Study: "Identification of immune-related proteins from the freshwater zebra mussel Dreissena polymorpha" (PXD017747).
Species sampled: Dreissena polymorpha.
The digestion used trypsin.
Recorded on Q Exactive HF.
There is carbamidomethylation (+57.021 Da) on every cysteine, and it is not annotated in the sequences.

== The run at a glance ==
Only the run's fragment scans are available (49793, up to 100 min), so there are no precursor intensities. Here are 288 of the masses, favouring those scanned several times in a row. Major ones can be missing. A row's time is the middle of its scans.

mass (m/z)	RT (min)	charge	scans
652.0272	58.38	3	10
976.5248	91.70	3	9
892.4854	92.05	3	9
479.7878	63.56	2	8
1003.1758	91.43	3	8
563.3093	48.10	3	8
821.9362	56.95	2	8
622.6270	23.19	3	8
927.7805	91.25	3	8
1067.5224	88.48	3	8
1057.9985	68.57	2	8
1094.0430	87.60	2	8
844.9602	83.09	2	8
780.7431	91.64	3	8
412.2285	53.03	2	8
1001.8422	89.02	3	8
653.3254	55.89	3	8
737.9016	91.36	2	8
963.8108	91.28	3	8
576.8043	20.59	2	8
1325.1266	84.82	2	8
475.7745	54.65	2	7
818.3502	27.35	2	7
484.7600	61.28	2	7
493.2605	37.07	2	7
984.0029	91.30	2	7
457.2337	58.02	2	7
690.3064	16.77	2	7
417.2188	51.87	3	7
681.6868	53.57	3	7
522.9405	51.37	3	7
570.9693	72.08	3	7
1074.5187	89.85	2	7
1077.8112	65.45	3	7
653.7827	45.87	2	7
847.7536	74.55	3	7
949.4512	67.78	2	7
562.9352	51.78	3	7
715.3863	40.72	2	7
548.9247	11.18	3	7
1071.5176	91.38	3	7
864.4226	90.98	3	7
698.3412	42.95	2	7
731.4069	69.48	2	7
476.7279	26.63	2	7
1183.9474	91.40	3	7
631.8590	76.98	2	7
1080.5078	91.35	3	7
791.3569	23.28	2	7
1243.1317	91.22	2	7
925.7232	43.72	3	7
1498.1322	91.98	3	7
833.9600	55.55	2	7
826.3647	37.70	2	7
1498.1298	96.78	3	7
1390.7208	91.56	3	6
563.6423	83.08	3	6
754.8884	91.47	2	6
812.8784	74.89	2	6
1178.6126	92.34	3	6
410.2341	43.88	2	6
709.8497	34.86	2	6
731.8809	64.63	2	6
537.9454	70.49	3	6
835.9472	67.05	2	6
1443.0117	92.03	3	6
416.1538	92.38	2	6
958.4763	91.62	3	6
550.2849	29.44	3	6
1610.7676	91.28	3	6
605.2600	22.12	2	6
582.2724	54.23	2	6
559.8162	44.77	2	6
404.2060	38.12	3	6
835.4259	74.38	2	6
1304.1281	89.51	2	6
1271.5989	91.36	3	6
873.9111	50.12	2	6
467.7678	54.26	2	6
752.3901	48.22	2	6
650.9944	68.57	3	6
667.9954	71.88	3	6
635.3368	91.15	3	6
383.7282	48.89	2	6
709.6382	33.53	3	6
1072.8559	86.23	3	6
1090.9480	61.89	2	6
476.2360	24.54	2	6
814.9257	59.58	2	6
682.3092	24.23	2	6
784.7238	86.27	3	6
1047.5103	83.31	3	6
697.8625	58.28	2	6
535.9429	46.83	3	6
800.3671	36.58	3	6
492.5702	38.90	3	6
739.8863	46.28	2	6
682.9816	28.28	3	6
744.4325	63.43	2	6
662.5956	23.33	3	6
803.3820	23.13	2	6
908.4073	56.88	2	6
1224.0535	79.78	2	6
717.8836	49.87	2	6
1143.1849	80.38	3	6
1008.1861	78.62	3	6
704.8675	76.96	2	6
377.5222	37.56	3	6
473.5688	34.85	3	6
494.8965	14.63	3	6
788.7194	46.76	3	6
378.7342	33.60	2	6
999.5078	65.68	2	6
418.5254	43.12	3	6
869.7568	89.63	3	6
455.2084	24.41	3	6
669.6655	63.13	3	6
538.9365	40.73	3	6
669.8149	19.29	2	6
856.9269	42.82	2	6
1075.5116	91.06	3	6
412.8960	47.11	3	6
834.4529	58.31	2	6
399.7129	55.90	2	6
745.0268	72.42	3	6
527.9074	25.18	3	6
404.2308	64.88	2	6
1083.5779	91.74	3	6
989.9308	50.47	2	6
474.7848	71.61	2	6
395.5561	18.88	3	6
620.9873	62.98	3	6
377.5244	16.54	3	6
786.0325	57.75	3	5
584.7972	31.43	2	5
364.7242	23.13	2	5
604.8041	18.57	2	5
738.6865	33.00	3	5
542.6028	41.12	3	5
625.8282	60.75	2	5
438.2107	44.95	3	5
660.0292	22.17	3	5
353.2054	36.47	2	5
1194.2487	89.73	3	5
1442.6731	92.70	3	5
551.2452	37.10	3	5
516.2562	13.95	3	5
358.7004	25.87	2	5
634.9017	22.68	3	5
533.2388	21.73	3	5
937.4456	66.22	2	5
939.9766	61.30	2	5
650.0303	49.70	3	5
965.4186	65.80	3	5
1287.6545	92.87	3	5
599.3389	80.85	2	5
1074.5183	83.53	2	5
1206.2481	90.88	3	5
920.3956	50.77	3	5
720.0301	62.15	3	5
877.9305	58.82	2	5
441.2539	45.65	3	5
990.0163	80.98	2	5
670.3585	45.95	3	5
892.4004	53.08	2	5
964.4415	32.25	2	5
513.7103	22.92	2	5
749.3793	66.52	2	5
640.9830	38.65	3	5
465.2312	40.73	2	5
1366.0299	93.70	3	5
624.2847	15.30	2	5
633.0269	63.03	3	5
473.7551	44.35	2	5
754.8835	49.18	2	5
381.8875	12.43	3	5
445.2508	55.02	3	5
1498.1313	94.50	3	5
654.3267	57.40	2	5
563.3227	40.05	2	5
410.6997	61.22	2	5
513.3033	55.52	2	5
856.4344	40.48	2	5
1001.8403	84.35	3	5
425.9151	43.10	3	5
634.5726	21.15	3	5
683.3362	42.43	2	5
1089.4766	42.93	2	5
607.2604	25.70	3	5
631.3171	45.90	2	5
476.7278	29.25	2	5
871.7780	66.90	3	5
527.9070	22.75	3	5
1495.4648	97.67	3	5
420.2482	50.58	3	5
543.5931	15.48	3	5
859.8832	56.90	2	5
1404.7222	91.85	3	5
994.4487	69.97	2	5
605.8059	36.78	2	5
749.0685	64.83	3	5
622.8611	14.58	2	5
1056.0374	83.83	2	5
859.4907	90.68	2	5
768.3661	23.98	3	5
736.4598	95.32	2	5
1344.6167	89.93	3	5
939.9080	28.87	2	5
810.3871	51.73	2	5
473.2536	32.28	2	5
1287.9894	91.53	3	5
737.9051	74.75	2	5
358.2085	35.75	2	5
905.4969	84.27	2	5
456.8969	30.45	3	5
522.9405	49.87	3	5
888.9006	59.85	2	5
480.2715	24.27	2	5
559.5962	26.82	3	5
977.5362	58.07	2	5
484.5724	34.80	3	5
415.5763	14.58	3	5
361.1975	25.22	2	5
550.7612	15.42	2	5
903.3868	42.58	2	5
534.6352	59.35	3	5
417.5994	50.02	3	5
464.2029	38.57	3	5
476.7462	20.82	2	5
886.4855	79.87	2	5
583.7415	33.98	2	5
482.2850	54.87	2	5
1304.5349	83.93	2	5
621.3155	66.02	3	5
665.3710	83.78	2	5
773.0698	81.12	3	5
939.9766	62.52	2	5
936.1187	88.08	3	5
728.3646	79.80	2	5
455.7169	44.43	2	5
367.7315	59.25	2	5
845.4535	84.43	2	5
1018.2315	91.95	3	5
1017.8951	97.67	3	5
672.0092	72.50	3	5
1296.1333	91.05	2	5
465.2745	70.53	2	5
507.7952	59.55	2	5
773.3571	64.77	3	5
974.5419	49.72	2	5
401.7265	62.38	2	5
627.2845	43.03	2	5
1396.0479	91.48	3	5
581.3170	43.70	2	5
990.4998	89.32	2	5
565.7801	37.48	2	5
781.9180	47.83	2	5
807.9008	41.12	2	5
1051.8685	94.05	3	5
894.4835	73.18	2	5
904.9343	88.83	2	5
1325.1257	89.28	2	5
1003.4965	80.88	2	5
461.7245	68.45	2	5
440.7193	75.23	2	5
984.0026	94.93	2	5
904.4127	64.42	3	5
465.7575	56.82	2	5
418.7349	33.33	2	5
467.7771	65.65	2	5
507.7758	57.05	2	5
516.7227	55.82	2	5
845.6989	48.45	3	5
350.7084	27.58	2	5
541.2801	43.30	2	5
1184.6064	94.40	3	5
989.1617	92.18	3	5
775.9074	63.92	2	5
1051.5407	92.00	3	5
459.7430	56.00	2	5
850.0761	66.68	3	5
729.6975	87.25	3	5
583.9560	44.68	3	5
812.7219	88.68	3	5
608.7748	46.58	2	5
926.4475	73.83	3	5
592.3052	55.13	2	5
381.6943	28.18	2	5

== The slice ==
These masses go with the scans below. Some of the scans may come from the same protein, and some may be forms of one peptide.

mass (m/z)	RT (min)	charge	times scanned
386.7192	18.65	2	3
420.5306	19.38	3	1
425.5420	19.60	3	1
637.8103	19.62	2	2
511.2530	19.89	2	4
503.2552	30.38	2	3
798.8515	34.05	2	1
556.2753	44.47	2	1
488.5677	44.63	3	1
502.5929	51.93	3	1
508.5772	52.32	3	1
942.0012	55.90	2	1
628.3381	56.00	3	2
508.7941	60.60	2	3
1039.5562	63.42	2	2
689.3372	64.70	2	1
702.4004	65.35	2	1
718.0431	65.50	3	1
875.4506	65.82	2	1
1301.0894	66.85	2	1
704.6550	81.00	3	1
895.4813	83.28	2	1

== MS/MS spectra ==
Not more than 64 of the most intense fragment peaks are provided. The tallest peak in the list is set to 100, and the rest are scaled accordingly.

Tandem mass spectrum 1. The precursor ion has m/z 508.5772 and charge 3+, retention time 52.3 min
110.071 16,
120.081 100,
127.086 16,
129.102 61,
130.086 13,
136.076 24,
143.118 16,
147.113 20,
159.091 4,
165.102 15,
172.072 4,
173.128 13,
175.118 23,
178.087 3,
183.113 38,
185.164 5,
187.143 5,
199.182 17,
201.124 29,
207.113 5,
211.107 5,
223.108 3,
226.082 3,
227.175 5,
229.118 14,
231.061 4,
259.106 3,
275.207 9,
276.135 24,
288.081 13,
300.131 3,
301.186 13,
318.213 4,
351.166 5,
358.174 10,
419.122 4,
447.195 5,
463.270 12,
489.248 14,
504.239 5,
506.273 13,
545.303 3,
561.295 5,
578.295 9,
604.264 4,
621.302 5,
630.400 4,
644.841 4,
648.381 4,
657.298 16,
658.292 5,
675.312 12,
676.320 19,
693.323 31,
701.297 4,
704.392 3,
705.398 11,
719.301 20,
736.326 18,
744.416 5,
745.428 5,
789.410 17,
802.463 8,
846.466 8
Fragment assignments:
y1 +K 147.113
y2 +K[Carbamyl] 318.213
y4 +GM 506.273
y5 +D 621.302
y6 +D 736.326
b2 +EV 229.118
b4 +FQ 504.239
b6 +NG 675.312
y1-H2O 129.102
y1-NH3 130.086
y2-NH3 301.186
y4-NH3 489.248
y6-NH3 719.301
b2-H2O 211.107
b3-H2O 358.174
b6-H2O 657.298
a2 201.124
int DDG 288.081
int QNG 300.131
int DDGM 419.122
int FQNG 447.195
immonium F 120.081
Possible peptides: {"EVFQNGLDDGMK[Carbamyl]K": "90%"}

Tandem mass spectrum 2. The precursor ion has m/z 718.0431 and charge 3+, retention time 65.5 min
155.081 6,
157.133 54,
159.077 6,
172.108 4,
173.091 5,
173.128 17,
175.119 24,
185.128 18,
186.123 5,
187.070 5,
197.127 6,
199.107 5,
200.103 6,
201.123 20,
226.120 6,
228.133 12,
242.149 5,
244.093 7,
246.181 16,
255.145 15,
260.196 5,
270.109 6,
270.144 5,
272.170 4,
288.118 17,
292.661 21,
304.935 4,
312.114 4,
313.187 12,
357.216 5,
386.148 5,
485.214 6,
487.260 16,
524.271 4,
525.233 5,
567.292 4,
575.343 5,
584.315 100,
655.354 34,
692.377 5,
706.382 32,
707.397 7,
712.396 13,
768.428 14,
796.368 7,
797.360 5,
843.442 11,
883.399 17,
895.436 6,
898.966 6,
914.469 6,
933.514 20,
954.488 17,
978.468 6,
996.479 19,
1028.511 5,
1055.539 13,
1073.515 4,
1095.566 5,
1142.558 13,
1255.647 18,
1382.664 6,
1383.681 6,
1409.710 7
Fragment assignments:
y1 +R 175.119
y2 +P 272.170
y3++ +A 172.108
y5 +GS 487.260
y6 +P 584.315
y6++ 292.661
y7 +A 655.354
y8 +L 768.428
y10 +GE 954.488
y11 +T 1055.539
b2 +SL 201.123
b8 883.399
b9 +I 996.479
b10 +V 1095.566
b13 +TGE 1382.664
y2-NH3 255.145
y6-NH3 567.292
b9-H2O 978.468
b18-H2O++ 895.436
a2 173.128
int PG 155.081
int LA-CO 157.133
int TG 159.077
int LA 185.128
int GE 187.070
int APG 226.120
int TGE-H2O 270.109
int TGE 288.118
Possible peptides: {"SLPSHTMEIVTGELAPGSAPR as its M+2 isotope": "90%"}

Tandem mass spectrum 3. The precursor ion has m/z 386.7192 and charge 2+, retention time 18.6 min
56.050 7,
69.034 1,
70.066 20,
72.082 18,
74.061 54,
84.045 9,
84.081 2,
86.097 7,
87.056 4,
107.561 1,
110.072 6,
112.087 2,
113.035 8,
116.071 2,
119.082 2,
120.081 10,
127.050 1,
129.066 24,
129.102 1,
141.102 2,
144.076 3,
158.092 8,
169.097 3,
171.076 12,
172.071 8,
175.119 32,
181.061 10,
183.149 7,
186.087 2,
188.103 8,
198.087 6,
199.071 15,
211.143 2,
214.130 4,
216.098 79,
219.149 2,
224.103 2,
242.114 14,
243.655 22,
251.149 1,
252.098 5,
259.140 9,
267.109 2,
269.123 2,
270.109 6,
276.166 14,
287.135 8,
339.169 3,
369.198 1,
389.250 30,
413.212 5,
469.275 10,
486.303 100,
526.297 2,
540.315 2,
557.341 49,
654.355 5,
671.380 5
Fragment assignments:
y1 +R 175.119
y2 +T 276.166
y3 +L 389.250
y4 +P 486.303
y4++ 243.655
y5 +A 557.341
y6 +N 671.380
b2 +TN 216.098
b3 +A 287.135
y1-NH3 158.092
y4-NH3 469.275
y5-NH3 540.315
y6-NH3 654.355
b2-H2O 198.087
b2-NH3 199.071
b3-H2O 269.123
b3-NH3 270.109
a1 74.061
a2 188.103
a3 259.140
int AP-CO 141.102
int AP 169.097
int PL-CO 183.149
int NA 186.087
int PL 211.143
immonium P 70.066
immonium L/I 86.097
immonium N 87.056
immonium R-NH3 112.087
Possible peptides: {"TNAPLTR": "99%"}

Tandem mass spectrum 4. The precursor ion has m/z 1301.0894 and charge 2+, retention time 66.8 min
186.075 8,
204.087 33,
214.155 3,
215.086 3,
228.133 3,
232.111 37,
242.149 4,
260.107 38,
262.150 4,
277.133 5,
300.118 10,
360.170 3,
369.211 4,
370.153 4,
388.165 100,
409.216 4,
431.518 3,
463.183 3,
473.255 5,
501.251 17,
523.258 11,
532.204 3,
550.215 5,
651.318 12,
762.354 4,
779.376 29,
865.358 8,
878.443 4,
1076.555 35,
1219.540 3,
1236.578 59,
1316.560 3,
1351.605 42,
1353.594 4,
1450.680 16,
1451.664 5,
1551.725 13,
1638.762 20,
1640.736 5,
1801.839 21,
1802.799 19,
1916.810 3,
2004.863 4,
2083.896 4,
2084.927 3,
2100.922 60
Fragment assignments:
y2 +SR 262.150
y3 +F 409.216
y4 +N 523.258
y5 +Q 651.318
y6 +Q 779.376
y7 +V 878.443
y9 +PT 1076.555
y10 +C 1236.578
y11 +D 1351.605
y12 +V 1450.680
y13 +T 1551.725
y14 +S 1638.762
y15 +Y 1801.839
y16 +D 1916.810
y18 +PS 2100.922
b2 +CV 260.107
b3 +Q 388.165
b4 +L 501.251
y6-NH3 762.354
y10-NH3 1219.540
y18-NH3 2083.896
b3-H2O 370.153
a2 232.111
a3 360.170
a4 473.255
int QL-CO 214.155
int VQ 228.133
int QL 242.149
int PSD 300.118
int PSDY 463.183
int PSDYS 550.215
Possible peptides: {"CVQLPSDYSTVDCPTVQQNFSR": "99%"}

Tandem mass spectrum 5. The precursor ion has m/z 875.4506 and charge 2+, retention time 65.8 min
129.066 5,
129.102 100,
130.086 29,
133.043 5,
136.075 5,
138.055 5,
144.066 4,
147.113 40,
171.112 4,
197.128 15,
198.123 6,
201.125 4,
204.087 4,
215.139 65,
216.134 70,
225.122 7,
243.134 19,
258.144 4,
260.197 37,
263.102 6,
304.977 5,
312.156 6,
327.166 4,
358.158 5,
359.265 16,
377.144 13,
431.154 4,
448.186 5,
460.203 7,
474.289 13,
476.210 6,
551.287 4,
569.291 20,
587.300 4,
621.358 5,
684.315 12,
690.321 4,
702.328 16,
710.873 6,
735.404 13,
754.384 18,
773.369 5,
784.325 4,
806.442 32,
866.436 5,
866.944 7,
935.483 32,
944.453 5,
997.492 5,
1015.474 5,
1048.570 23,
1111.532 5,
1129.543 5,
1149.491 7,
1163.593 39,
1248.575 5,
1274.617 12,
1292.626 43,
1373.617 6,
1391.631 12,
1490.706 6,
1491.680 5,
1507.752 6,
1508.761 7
Fragment assignments:
y1 +K 147.113
y2 +I 260.197
y3 +V 359.265
y4 +D 474.289
y5 +F 621.358
y6 +N 735.404
y7 +A 806.442
y8 +E 935.483
y9 +L 1048.570
y10 +D 1163.593
y11 +E 1292.626
y12++ +K 710.873
y13 +S 1507.752
y13++ 754.384
b2 +EI 243.134
b5 +SKE 587.300
b6 +D 702.328
b8 +LE 944.453
b10 +AN 1129.543
b12 +FD 1391.631
b13 +V 1490.706
y1-H2O 129.102
y1-NH3 130.086
y11-H2O 1274.617
b2-H2O 225.122
b3-H2O 312.156
b5-H2O 569.291
b6-H2O 684.315
b9-H2O 997.492
b10-H2O 1111.532
b12-H2O 1373.617
a2 215.139
precursor-H2O++ 866.436
precursor-NH3++ 866.944
int SK-H2O 198.123
int IS 201.125
int SK 216.134
int KE 258.144
int FD 263.102
int EDL 358.158
int NFD 377.144
int ANFD 448.186
int SKED 460.203
y13 M+1 1508.761
Possible peptides: {"EISKEDLEANFDVIK": "99%"}

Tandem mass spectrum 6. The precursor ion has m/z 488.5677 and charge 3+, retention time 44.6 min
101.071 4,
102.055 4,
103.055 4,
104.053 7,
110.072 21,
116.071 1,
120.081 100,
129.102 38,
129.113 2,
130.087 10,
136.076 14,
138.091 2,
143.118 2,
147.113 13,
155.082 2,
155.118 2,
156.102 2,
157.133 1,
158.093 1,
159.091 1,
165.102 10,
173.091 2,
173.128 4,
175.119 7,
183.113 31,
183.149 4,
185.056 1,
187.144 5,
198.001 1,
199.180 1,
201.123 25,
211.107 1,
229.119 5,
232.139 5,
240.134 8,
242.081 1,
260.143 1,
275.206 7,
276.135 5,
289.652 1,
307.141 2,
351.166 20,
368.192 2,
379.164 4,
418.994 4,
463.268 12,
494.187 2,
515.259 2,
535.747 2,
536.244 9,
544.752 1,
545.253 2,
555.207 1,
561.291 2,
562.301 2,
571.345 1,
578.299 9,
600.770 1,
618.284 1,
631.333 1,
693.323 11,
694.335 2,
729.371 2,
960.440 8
Fragment assignments:
y1 +K 147.113
y2 +K 275.206
y4 +GM 463.268
y4++ 232.139
y5 +D 578.299
y5++ 289.652
y6 +D 693.323
y9 +N[Ammonia-loss]GL 960.440
y10++ +Q 544.752
y11++ +F 618.284
b2 +EV 229.119
y1-H2O 129.102
y1-NH3 130.087
y10-H2O++ 535.747
y10-NH3++ 536.244
b2-H2O 211.107
a1 102.055
a2 201.123
int MK 260.143
int FQ 276.135
immonium Q 101.071
immonium M 104.053
immonium F 120.081
Possible peptides: {"EVFQN[Ammonia-loss]GLDDGMKK": "70%"}

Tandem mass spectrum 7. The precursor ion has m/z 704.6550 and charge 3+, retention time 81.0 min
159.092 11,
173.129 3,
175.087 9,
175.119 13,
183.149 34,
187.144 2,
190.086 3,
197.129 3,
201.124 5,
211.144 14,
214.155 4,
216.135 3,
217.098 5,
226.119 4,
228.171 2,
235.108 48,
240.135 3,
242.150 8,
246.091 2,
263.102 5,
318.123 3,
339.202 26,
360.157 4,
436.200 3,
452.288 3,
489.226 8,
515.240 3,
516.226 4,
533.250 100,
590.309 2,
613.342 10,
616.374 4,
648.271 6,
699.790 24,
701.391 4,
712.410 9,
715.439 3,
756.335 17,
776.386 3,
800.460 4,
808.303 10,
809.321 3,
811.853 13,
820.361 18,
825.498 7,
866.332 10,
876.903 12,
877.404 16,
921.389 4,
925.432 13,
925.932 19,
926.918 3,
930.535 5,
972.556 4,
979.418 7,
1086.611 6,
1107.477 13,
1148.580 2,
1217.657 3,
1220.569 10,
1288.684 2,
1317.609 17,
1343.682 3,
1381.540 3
Fragment assignments:
y1 +R 175.119
y3 +TC 436.200
y4 +P 533.250
y5 +D 648.271
y6 +C 808.303
y7 +L 921.389
y11++ 699.790
y12++ +L 756.335
y13++ +Q 820.361
y14++ +L 876.903
y15++ +P 925.432
b2 +DF 263.102
b3 +P 360.157
y2-NH3 318.123
y4-H2O 515.240
y4-NH3 516.226
y11-NH3 1381.540
y13-NH3++ 811.853
a2 235.108
int PL-CO 183.149
int PL 211.144
int LQ-CO 214.155
int PQ 226.119
int LQ 242.150
int PLQ 339.202
int PLQL 452.288
y14++ M+1 877.404
y15++ M+1 925.932
Possible peptides: {"DFPLQLPQETLCDPTCR with a sodium ion in place of a proton (+21.982 Da); the site is not settled": "90%"}

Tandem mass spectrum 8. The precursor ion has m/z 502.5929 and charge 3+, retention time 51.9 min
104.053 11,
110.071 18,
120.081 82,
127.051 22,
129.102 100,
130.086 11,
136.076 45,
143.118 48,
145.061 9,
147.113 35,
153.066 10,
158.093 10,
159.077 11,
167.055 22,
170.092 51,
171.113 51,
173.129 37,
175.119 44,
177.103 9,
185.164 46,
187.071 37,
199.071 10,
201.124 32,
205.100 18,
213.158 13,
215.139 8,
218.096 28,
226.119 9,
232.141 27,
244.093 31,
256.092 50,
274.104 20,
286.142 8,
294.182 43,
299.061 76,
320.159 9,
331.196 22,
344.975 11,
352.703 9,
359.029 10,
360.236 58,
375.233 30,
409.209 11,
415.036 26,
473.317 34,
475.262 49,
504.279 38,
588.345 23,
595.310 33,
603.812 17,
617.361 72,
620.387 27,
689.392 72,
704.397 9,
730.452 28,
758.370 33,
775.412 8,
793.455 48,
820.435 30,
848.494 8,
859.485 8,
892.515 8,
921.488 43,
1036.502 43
Fragment assignments:
y1 +K 147.113
y3 +GR 360.236
y4 +D 475.262
y5 +L 588.345
y6 +T 689.392
y7 +M 820.435
y8 +T 921.488
y9 +D 1036.502
y11++ +GL 603.812
b2 +LG 171.113
y1-H2O 129.102
y1-NH3 130.086
a2 143.118
int GEG 244.093
int GLD 286.142
immonium M 104.053
Possible peptides: {"LGEGLDTMTLDGRK": "99%"}

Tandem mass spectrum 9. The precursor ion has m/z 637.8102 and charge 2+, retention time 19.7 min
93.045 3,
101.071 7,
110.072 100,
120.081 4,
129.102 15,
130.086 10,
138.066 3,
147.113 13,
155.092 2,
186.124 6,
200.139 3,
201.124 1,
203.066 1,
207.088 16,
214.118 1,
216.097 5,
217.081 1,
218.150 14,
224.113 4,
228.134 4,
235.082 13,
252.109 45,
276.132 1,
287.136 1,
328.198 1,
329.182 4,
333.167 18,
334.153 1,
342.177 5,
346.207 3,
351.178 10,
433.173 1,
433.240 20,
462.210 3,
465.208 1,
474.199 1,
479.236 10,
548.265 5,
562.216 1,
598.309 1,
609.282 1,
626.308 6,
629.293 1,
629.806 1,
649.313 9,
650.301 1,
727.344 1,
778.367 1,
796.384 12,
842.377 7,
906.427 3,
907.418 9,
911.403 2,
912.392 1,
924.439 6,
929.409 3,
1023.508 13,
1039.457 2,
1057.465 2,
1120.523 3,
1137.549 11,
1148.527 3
Fragment assignments:
y1 +K 147.113
y2 +A 218.150
y3 +Q 346.207
y4 +S 433.240
y5 +D 548.265
y6 +T 649.313
y7 +F 796.384
y8 +Q 924.439
y9 +V 1023.508
y10 +N 1137.549
b2 +HN 252.109
b3 +V 351.178
b4 +Q 479.236
b5 +F 626.308
b6 +T 727.344
b7 +D 842.377
b8 +S 929.409
b8++ 465.208
b9 +Q 1057.465
y1-H2O 129.102
y1-NH3 130.086
y2-H2O 200.139
y2-NH3 201.124
y3-H2O 328.198
y3-NH3 329.182
y7-H2O 778.367
y8-H2O 906.427
y8-NH3 907.418
y10-NH3 1120.523
b2-NH3 235.082
b3-H2O 333.167
b3-NH3 334.153
b4-NH3 462.210
b5-NH3 609.282
b8-H2O 911.403
b8-NH3 912.392
b9-H2O 1039.457
a2 224.113
a5 598.309
precursor-NH3++ 629.293
int NV-CO 186.124
int DS 203.066
int NV 214.118
int SQ 216.097
int TD 217.081
int VQ 228.134
int QF 276.132
int SQA 287.136
int NVQ 342.177
immonium Q 101.071
immonium H 110.072
immonium F 120.081
Possible peptides: {"HNVQFTDSQAK": "99%"}

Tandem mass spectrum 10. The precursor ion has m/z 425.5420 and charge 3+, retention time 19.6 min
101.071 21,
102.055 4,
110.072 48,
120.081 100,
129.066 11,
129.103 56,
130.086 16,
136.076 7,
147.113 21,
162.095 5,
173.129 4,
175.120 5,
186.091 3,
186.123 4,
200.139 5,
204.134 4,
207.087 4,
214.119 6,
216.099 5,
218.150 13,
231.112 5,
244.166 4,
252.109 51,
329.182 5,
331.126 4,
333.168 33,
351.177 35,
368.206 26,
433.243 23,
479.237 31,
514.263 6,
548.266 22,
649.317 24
The same neutral mass as scan 9, in a different charge state and at about the same time. Recurring here: scan 9's b2, b3, b4, y1, y2, y4, y5 and y6.
Fragment assignments:
y1 +K 147.113
y2 +A 218.150
y4 +SQ 433.243
y5 +D 548.266
y6 +T 649.317
b2 +HN 252.109
b3 +V 351.177
b4 +Q 479.237
y1-H2O 129.103
y1-NH3 130.086
y2-H2O 200.139
y3-NH3 329.182
b3-H2O 333.168
int NV-CO 186.123
int NV 214.119
int SQ 216.099
int DSQ 331.126
immonium Q 101.071
immonium H 110.072
immonium F 120.081
Possible peptides: {"HNVQFTDSQAK": "99%"}

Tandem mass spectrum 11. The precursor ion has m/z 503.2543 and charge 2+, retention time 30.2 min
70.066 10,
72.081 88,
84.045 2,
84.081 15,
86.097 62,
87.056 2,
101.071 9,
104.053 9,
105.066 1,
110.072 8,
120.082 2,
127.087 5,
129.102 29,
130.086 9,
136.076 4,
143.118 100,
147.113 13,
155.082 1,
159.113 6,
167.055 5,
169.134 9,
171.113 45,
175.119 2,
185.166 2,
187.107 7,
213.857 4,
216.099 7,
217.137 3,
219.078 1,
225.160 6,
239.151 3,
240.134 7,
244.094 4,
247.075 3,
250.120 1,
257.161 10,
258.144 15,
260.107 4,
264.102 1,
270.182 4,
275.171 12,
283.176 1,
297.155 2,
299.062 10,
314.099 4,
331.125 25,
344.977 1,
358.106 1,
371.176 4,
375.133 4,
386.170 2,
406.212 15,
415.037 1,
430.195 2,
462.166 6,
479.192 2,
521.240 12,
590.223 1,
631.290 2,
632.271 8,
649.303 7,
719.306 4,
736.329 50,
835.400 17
Fragment assignments:
y1 +K 147.113
y2 +Q 275.171
y3 +M 406.212
y4 +D 521.240
y5 +Q 649.303
y6 +S 736.329
y7 +V 835.400
b2 +GL 171.113
b3 +V 270.182
y1-H2O 129.102
y1-NH3 130.086
y2-H2O 257.161
y2-NH3 258.144
y5-H2O 631.290
y5-NH3 632.271
y6-NH3 719.306
a2 143.118
int VS-CO 159.113
int VS 187.107
int SQ 216.099
int DM-CO 219.078
int QD 244.094
int DM 247.075
int MQ 260.107
int SQD 331.125
int QDM 375.133
int VSQD 430.195
int SQDM 462.166
immonium V 72.081
immonium Q-NH3 84.045
immonium K-NH3 84.081
immonium L/I 86.097
immonium Q 101.071
immonium M 104.053
Possible peptides: {"GLVSQDMQK": "99%"}

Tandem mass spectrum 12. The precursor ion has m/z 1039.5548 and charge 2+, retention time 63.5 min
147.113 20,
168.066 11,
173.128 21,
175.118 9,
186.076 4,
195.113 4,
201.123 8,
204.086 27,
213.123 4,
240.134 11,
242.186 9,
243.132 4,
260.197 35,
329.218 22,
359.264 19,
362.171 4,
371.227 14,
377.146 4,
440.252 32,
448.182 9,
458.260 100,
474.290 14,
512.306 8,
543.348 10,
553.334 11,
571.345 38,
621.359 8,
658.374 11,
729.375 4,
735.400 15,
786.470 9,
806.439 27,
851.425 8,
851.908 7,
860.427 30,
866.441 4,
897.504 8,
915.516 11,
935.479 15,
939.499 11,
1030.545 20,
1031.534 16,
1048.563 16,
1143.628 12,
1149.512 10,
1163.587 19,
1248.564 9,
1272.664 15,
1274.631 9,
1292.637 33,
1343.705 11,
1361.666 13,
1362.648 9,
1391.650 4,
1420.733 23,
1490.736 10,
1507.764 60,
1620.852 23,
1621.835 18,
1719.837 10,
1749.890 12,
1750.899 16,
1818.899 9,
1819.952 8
Relative to scan 5, the neutral mass is about 328.21 Da heavier. Shared peaks include that scan's y5, y6, y7, y8, y9, y10, y11 and y13. Moved by the same mass: that scan's b2 to 571.345 (b5 here), b5 to 915.516 (b8 here), b6 to 1030.545 (b9 here), b8 to 1272.664 (b11 here), b12 to 1719.837 (b15 here).
Fragment assignments:
y1 +K 147.113
y2 +I 260.197
y3 +V 359.264
y4 +D 474.290
y5 +F 621.359
y6 +N 735.400
y7 +A 806.439
y8 +E 935.479
y9 +L 1048.563
y10 +D 1163.587
y11 +E 1292.637
y12 +K 1420.733
y13 +S 1507.764
y14 +I 1620.852
y15 +E 1749.890
y16++ +K 939.499
b2 +SL 201.123
b3 +K 329.218
b4 +E 458.260
b5 +I 571.345
b6 +S 658.374
b7 +K 786.470
b8 +E 915.516
b9 +D 1030.545
b10 +L 1143.628
b11 +E 1272.664
b12 +A 1343.705
b13++ +N 729.375
b15 +FD 1719.837
b15++ 860.427
b16 +V 1818.899
y2-H2O 242.186
y9-NH3 1031.534
y11-H2O 1274.631
y13-NH3 1490.736
y15-H2O++ 866.441
b4-H2O 440.252
b5-H2O 553.334
b8-H2O 897.504
b15-H2O++ 851.425
b15-NH3++ 851.908
a2 173.128
a5 543.348
int EI 243.132
int FDV 362.171
int LKE 371.227
int NFD 377.146
int ANFD 448.182
y15 M+1 1750.899
Possible peptides: {"SLKEISKEDLEANFDVIK": "99%"}

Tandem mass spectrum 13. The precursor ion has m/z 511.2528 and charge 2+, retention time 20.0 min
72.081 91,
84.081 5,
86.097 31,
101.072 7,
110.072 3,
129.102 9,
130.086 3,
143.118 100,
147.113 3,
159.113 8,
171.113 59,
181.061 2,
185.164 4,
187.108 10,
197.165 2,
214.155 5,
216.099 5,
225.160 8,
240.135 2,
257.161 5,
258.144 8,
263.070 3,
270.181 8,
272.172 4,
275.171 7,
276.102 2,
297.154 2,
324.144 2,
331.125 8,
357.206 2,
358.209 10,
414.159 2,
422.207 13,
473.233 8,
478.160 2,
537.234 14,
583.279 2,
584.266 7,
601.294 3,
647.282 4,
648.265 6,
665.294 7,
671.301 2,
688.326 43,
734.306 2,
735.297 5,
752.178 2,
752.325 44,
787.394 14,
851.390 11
Against scan 11, the neutral mass is about 16.00 Da heavier. Shared peaks include scan 11's b2, b3, y1 and y2. Moved by the same mass: scan 11's y3 to 422.207, y4 to 537.234, y5 to 665.294, y6 to 752.325, y7 to 851.390.
Fragment assignments:
y1 +K 147.113
y2 +Q 275.171
y3 +M[Oxidation] 422.207
y4 +D 537.234
y5 +Q 665.294
y6 +S 752.325
y7 +V 851.390
b2 +GL 171.113
b3 +V 270.181
y1-H2O 129.102
y1-NH3 130.086
y2-H2O 257.161
y2-NH3 258.144
y3-CH4SO 358.209
y4-CH4SO 473.233
y5-CH4SO 601.294
y5-H2O 647.282
y5-NH3 648.265
y5-H2O++ 324.144
y6-CH4SO 688.326
y6-NH3 735.297
y7-CH4SO 787.394
a2 143.118
int VS-CO 159.113
int VS 187.108
int SQ 216.099
int DM[Oxidation] 263.070
int M[Oxidation]Q 276.102
int SQD 331.125
int SQDM[Oxidation] 478.160
immonium V 72.081
immonium K-NH3 84.081
immonium L/I 86.097
immonium Q 101.072
Possible peptides: {"GLVSQDM[Oxidation]QK": "99%"}

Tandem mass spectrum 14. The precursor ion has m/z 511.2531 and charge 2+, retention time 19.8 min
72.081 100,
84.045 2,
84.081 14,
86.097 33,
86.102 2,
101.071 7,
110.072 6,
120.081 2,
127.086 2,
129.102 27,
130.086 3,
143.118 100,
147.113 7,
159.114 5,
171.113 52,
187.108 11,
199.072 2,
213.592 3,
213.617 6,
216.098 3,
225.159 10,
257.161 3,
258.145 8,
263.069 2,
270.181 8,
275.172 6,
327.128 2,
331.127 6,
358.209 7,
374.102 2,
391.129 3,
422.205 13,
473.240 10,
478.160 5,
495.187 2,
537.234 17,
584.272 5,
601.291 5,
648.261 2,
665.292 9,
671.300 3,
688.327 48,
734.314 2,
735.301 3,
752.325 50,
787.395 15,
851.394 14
The same precursor as scan 13 and at about the same time. Shared peaks include scan 13's b3, y1, y2, y3, y4, y5, y6 and y7.
Fragment assignments:
y1 +K 147.113
y2 +Q 275.172
y3 +M[Oxidation] 422.205
y4 +D 537.234
y5 +Q 665.292
y6 +S 752.325
y7 +V 851.394
b2 +GL 171.113
b3 +V 270.181
y1-H2O 129.102
y1-NH3 130.086
y2-H2O 257.161
y2-NH3 258.145
y3-CH4SO 358.209
y5-CH4SO 601.291
y5-NH3 648.261
y6-CH4SO 688.327
y6-H2O 734.314
y6-NH3 735.301
y7-CH4SO 787.395
a2 143.118
int VS-CO 159.114
int VS 187.108
int SQ 216.098
int DM[Oxidation] 263.069
int SQD 331.127
int QDM[Oxidation] 391.129
int SQDM[Oxidation] 478.160
immonium V 72.081
immonium Q-NH3 84.045
immonium K-NH3 84.081
immonium L/I 86.097
immonium Q 101.071
Possible peptides: {"GLVSQDM[Oxidation]QK": "99%"}

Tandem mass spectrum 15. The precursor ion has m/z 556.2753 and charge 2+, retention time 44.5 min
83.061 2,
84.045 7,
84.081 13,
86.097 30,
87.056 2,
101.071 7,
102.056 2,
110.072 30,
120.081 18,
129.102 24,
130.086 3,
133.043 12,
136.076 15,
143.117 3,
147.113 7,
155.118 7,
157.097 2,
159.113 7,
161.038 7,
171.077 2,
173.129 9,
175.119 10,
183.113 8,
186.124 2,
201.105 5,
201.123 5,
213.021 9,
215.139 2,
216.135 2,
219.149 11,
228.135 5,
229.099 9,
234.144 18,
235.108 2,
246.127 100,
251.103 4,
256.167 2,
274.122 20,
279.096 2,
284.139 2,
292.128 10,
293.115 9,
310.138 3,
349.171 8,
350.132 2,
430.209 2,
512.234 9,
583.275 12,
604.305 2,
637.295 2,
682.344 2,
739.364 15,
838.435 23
Fragment assignments:
y1 +K 147.113
y2 +S 234.144
y3 +D 349.171
y4 +Y 512.234
y5 +A 583.275
y6 +V 682.344
y7 +G 739.364
y8 +V 838.435
b2 +CI 274.122
b4 +VG 430.209
y1-H2O 129.102
y1-NH3 130.086
y2-H2O 216.135
a1 133.043
a2 246.127
int VG 157.097
int GVA 228.135
int AY 235.108
int YD-CO 251.103
int VGV 256.167
int YD 279.096
int AYD 350.132
immonium K-NH3 84.081
immonium L/I 86.097
immonium Y 136.076
Possible peptides: {"CIVGVAYDSK": "99%"}

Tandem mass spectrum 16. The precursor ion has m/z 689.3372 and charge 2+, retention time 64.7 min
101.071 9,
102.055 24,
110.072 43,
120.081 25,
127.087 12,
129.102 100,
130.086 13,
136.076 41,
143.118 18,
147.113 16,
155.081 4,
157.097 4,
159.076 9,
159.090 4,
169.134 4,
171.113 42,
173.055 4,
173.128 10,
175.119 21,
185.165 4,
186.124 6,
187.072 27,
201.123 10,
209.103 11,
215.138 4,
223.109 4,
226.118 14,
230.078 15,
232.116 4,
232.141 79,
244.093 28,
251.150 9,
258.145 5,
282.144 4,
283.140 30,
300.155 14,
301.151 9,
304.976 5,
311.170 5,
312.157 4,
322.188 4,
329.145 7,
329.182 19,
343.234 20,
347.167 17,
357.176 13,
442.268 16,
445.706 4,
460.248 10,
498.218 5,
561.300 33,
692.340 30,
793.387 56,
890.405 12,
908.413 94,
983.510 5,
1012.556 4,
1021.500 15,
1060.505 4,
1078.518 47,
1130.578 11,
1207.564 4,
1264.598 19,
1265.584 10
Against scan 8, this peptide measures about 128.10 Da lighter. Recurring here: scan 8's b2. Shifted by that mass: that scan's y3 to 232.141 (y2 here), y4 to 347.167 (y3 here), y5 to 460.248 (y4 here), y6 to 561.300 (y5 here), y7 to 692.340 (y6 here).
Fragment assignments:
y1 +R 175.119
y2 +G 232.141
y3 +D 347.167
y4 +L 460.248
y5 +T 561.300
y6 +M 692.340
y7 +T 793.387
y8 +D 908.413
y9 +L 1021.500
y10 +G 1078.518
y11 +E 1207.564
b2 +LG 171.113
b3 +E 300.155
b4 +G 357.176
y8-H2O 890.405
y8-H2O++ 445.706
y10-H2O 1060.505
b3-H2O 282.144
a2 143.118
a4 329.182
int GE-CO 159.076
int DG 173.055
int GE 187.072
int TL 215.138
int GEG 244.093
immonium E 102.055
Possible peptides: {"LGEGLDTMTLDGR": "99%"}

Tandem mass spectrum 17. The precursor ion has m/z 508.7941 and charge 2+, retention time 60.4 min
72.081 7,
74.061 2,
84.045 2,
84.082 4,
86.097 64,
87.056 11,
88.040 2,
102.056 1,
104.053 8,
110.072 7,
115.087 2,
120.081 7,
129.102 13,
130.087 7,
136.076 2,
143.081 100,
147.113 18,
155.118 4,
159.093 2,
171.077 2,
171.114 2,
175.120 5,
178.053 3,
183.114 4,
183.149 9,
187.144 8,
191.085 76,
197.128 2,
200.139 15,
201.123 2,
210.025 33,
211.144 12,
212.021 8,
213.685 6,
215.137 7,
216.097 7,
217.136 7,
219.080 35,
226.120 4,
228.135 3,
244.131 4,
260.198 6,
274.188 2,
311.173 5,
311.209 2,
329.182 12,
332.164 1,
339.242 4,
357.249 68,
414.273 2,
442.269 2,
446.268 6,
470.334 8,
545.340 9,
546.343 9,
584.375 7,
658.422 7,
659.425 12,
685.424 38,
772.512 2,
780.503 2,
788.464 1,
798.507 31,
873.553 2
Fragment assignments:
y1 +K 147.113
y2 +L 260.198
y3 +P 357.249
y4 +L 470.334
y5 +N 584.375
y6 +T 685.424
y7 +I 798.507
b2 +SM 219.080
b3 +I 332.164
y1-H2O 129.102
y1-NH3 130.087
y3-H2O 339.242
y7-H2O 780.503
a2 191.085
int LP-CO 183.149
int IT-CO 187.144
int IT-H2O 197.128
int NL-CO 200.139
int LP 211.144
int IT 215.137
int TN 216.097
int NL 228.135
int ITN-H2O 311.173
int ITN 329.182
int ITNL 442.269
immonium T 74.061
immonium K-NH3 84.082
immonium L/I 86.097
immonium N 87.056
immonium M 104.053
Possible peptides: {"SMITNLPLK": "99%"}

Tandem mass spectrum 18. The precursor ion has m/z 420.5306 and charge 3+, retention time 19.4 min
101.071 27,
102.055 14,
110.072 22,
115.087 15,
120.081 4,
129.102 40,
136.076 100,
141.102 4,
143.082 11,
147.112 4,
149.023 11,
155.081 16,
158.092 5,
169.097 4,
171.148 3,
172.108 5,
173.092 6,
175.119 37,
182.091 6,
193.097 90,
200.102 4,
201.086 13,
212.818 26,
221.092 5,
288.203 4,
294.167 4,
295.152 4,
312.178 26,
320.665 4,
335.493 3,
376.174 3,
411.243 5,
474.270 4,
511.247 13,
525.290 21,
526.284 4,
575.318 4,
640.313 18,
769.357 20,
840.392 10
Fragment assignments:
y1 +R 175.119
y2 +H 312.178
y3 +V 411.243
y4 +N 525.290
y5 +D 640.313
y5++ 320.665
y6 +E 769.357
y7 +A 840.392
b2 +GY 221.092
y1-NH3 158.092
y2-H2O 294.167
y2-NH3 295.152
y6-H2O++ 376.174
y9-H2O++ 511.247
a2 193.097
int AA-CO 115.087
int AA 143.082
int QA-CO 172.108
int AE-CO 173.092
int QA 200.102
int AE 201.086
immonium Q 101.071
immonium E 102.055
immonium H 110.072
immonium Y 136.076
Possible peptides: {"GYQAAEDNVHR": "99%"}

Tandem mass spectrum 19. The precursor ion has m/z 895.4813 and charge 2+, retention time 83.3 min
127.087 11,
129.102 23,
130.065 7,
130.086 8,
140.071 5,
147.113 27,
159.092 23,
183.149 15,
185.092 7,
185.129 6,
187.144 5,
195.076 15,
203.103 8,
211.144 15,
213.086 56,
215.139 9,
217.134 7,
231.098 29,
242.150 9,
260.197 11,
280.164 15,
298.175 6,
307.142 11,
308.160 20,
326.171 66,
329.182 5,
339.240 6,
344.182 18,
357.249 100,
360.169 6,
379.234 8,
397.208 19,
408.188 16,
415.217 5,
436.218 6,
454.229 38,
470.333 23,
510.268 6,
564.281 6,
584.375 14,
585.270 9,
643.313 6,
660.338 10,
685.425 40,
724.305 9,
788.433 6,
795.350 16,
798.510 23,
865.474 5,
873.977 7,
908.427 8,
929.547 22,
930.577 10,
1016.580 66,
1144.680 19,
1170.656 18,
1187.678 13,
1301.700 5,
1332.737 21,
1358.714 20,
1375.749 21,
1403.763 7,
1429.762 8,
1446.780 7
Compared with scan 17, this peptide measures about 773.37 Da heavier. Shared peaks include scan 17's y1, y2, y3, y4, y5, y6 and y7.
Fragment assignments:
y1 +K 147.113
y2 +L 260.197
y3 +P 357.249
y4 +L 470.333
y5 +N 584.375
y6 +T 685.425
y7 +I 798.510
y8 +M 929.547
y9 +S 1016.580
y10 +K[Carbamyl] 1187.678
y12 +GM 1375.749
y13 +A 1446.780
b2 +ET 231.098
b3 +L 344.182
b4 +A 415.217
y1-H2O 129.102
y1-NH3 130.086
y3-H2O 339.240
y10-NH3 1170.656
y11-NH3 1301.700
y12-NH3 1358.714
y13-NH3 1429.762
b2-H2O 213.086
b3-H2O 326.171
b4-H2O 397.208
b5-H2O 454.229
b6-H2O 585.270
a2 203.103
int LP-CO 183.149
int LA 185.129
int TL-CO 187.144
int LP 211.144
int TL 215.139
int LAG 242.150
int ITN 329.182
int GMK[Carbamyl] 360.169
Possible peptides: {"ETLAGMK[Carbamyl]SMITNLPLK": "90%"}

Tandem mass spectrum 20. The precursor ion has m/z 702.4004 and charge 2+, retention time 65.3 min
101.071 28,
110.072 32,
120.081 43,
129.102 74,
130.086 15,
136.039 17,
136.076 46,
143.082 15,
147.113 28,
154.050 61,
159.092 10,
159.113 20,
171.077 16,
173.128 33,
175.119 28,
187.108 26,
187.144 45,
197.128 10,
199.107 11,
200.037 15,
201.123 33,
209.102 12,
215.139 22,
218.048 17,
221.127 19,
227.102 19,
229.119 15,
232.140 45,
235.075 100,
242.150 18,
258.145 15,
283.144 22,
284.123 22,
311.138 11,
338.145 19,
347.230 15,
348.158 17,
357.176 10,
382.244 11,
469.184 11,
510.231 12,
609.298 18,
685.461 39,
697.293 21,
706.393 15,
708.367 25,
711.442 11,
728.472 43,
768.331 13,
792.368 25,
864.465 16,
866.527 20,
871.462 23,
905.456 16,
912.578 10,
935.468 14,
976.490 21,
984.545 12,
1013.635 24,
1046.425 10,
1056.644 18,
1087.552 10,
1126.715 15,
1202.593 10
Fragment assignments:
y1 +K 147.113
y3 +SL 347.230
y6 +PLK[Carbamyl] 728.472
y9 +TNL 1056.644
b2 +SM[Oxidation] 235.075
b3 +I 348.158
y1-H2O 129.102
y1-NH3 130.086
y6-NH3 711.442
b2-CH4SO 171.077
Possible peptides: {"SM[Oxidation]ITNLPLK[Carbamyl]SLK": "40%"}

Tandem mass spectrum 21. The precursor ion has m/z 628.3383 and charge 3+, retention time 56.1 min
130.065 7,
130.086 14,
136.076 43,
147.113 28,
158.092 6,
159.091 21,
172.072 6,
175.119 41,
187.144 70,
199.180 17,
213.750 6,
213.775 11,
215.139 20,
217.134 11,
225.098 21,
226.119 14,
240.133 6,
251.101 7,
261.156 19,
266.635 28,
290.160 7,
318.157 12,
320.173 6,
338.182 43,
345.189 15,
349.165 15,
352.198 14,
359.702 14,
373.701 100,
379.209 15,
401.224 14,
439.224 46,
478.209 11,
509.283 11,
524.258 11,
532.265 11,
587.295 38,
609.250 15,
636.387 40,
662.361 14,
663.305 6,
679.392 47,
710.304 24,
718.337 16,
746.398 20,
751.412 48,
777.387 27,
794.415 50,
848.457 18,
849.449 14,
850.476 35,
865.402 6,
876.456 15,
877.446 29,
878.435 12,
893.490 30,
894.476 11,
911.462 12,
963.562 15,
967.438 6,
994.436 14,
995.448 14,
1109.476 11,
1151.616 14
Fragment assignments:
y1 +R 175.119
y2 +Y 338.182
y3 +K[Carbamyl] 509.283
y5 +GL 679.392
y6 +D 794.415
y7 +V 893.490
b2 +TL 215.139
b3 +H 352.198
b4 +S 439.224
b6++ +IH 345.189
b7 +G 746.398
b7++ 373.701
b8 +M 877.446
y1-NH3 158.092
y2-H2O 320.173
y5-NH3 662.361
y6-NH3 777.387
y7-NH3 876.456
a2 187.144
int HS 225.098
int GMIV 401.224
immonium Y 136.076
Possible peptides: {"TLHSIHGMIVDGLK[Carbamyl]YR": "90%"}

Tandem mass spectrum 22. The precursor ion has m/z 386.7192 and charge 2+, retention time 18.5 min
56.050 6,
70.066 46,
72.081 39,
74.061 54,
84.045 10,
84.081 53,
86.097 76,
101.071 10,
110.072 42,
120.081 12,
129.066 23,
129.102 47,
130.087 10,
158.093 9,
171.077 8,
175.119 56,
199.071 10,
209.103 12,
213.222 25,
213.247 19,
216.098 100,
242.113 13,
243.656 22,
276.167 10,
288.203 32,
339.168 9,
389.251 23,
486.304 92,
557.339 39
The same precursor as scan 3 and at about the same time. Recurring here: that scan's b2, y1, y2, y3, y4, y4++ and y5.
Fragment assignments:
y1 +R 175.119
y2 +T 276.167
y3 +L 389.251
y4 +P 486.304
y4++ 243.656
y5 +A 557.339
b2 +TN 216.098
y1-NH3 158.093
b2-NH3 199.071
a1 74.061
immonium P 70.066
immonium L/I 86.097
Possible peptides: {"TNAPLTR": "98%"}

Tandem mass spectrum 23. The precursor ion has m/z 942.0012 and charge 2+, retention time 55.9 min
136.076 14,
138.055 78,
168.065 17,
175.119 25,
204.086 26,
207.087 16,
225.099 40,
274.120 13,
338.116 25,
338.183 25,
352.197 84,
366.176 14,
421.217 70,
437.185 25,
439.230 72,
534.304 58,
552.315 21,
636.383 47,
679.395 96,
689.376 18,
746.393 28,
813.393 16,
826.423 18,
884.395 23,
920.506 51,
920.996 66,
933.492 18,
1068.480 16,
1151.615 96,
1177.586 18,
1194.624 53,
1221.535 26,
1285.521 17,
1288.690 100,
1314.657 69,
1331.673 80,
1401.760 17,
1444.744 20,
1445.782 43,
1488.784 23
The same neutral mass as scan 21, at another charge and at about the same time. Shared peaks include scan 21's b3, b4, b7, y1, y2 and y5.
Fragment assignments:
y1 +R 175.119
y2 +Y 338.183
y5 +GLK[Carbamyl] 679.395
y10 1194.624
y11 +H 1331.673
b3 +TLH 352.197
b4 +S 439.230
b5 +I 552.315
b6 +H 689.376
b7 +G 746.393
y10-NH3 1177.586
y11-NH3 1314.657
y14-NH3++ 826.423
b4-H2O 421.217
b5-H2O 534.304
precursor-NH3++ 933.492
int HS-H2O 207.087
int HS 225.099
immonium Y 136.076
Possible peptides: {"TLHSIHGMIVDGLK[Carbamyl]YR": "70%"}

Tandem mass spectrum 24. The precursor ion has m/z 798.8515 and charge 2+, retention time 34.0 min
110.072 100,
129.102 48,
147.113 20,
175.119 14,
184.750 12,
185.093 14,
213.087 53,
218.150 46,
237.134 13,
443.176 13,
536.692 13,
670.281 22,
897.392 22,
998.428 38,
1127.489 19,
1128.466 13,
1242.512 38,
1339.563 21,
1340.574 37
Fragment assignments:
y1 +K 147.113
y2 +A 218.150
y7 897.392
y9 +ET 1127.489
y10 +D 1242.512
y11 +P 1339.563
y11++ 670.281
y1-H2O 129.102
int PD-CO 185.093
int PD 213.087
int PDET 443.176
Possible peptides: {"SGIPDETCNNYQAK": "99%"}

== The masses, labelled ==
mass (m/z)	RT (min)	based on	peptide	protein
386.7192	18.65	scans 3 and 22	TNAPLTR	Uncharacterized protein (A0A9D4LUD5)
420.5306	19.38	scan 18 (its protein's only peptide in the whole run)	GYQAAEDNVHR	Uncharacterized protein (A0A9D4DWA8) (rests on one peptide)
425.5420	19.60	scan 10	HNVQFTDSQAK	Uncharacterized protein (A0A9D4LUD5)
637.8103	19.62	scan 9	HNVQFTDSQAK	Uncharacterized protein (A0A9D4LUD5)
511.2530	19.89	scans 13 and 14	GLVSQDM[Oxidation]QK	Uncharacterized protein (A0A9D4LUD5)
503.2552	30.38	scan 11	GLVSQDMQK	Uncharacterized protein (A0A9D4LUD5)
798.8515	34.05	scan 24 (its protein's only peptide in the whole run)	SGIPDETCNNYQAK	cathepsin X (A0A9D4LAR8) (rests on one peptide)
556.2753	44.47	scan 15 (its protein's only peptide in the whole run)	CIVGVAYDSK	Uncharacterized protein (A0A9D4KEL7) (rests on one peptide)
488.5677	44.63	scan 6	EVFQN[Ammonia-loss]GLDDGMKK (uncertain)	Uncharacterized protein (A0A9D4LUD5), if the peptide is right
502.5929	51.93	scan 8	LGEGLDTMTLDGRK	Cytosolic fatty-acid binding proteins domain-containing protein (A0A9D4N4D6)
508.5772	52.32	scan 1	EVFQNGLDDGMK[Carbamyl]K	Uncharacterized protein (A0A9D4LUD5)
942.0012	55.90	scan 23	TLHSIHGMIVDGLK[Carbamyl]YR (uncertain)	Uncharacterized protein (A0A9D4LUD5), if the peptide is right
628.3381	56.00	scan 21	TLHSIHGMIVDGLK[Carbamyl]YR	Uncharacterized protein (A0A9D4LUD5)
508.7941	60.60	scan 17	SMITNLPLK	Uncharacterized protein (A0A9D4LUD5)
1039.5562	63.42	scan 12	SLKEISKEDLEANFDVIK	Uncharacterized protein (A0A9D4LUD5)
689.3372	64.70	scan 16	LGEGLDTMTLDGR	Cytosolic fatty-acid binding proteins domain-containing protein (A0A9D4N4D6)
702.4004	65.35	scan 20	SM[Oxidation]ITNLPLK[Carbamyl]SLK (only a guess)	Uncharacterized protein (A0A9D4LUD5), if the peptide is right
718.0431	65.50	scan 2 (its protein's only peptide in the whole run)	SLPSHTMEIVTGELAPGSAPR as its M+2 isotope	Fibronectin type-III domain-containing protein (A0A9D4HCR4) (rests on one peptide)
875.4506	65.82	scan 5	EISKEDLEANFDVIK	Uncharacterized protein (A0A9D4LUD5)
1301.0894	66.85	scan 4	CVQLPSDYSTVDCPTVQQNFSR	Uncharacterized protein (A0A9D4LUD5)
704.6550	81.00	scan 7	DFPLQLPQETLCDPTCR + a sodium ion in place of a proton (+21.982 Da) (site open)	Uncharacterized protein (A0A9D4LUD5)
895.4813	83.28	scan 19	ETLAGMK[Carbamyl]SMITNLPLK	Uncharacterized protein (A0A9D4LUD5)

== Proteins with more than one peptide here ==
- Scans 1, 3, 4, 5, 7, 9, 10, 11, 12, 13, 14, 17, 19, 21 and 22: 11 peptides of Uncharacterized protein (DPMN_026951, A0A9D4LUD5). These scans cover residues 32-53, 61-90, 100-140, 211-221, 249-257 and 285-300 of its 326 residues. Scans 6, 20 and 23 may belong here too.
- Scans 8 and 16: 2 peptides of Cytosolic fatty-acid binding proteins domain-containing protein (DPMN_011592, A0A9D4N4D6). These scans cover residues 71-84 of its 136 residues.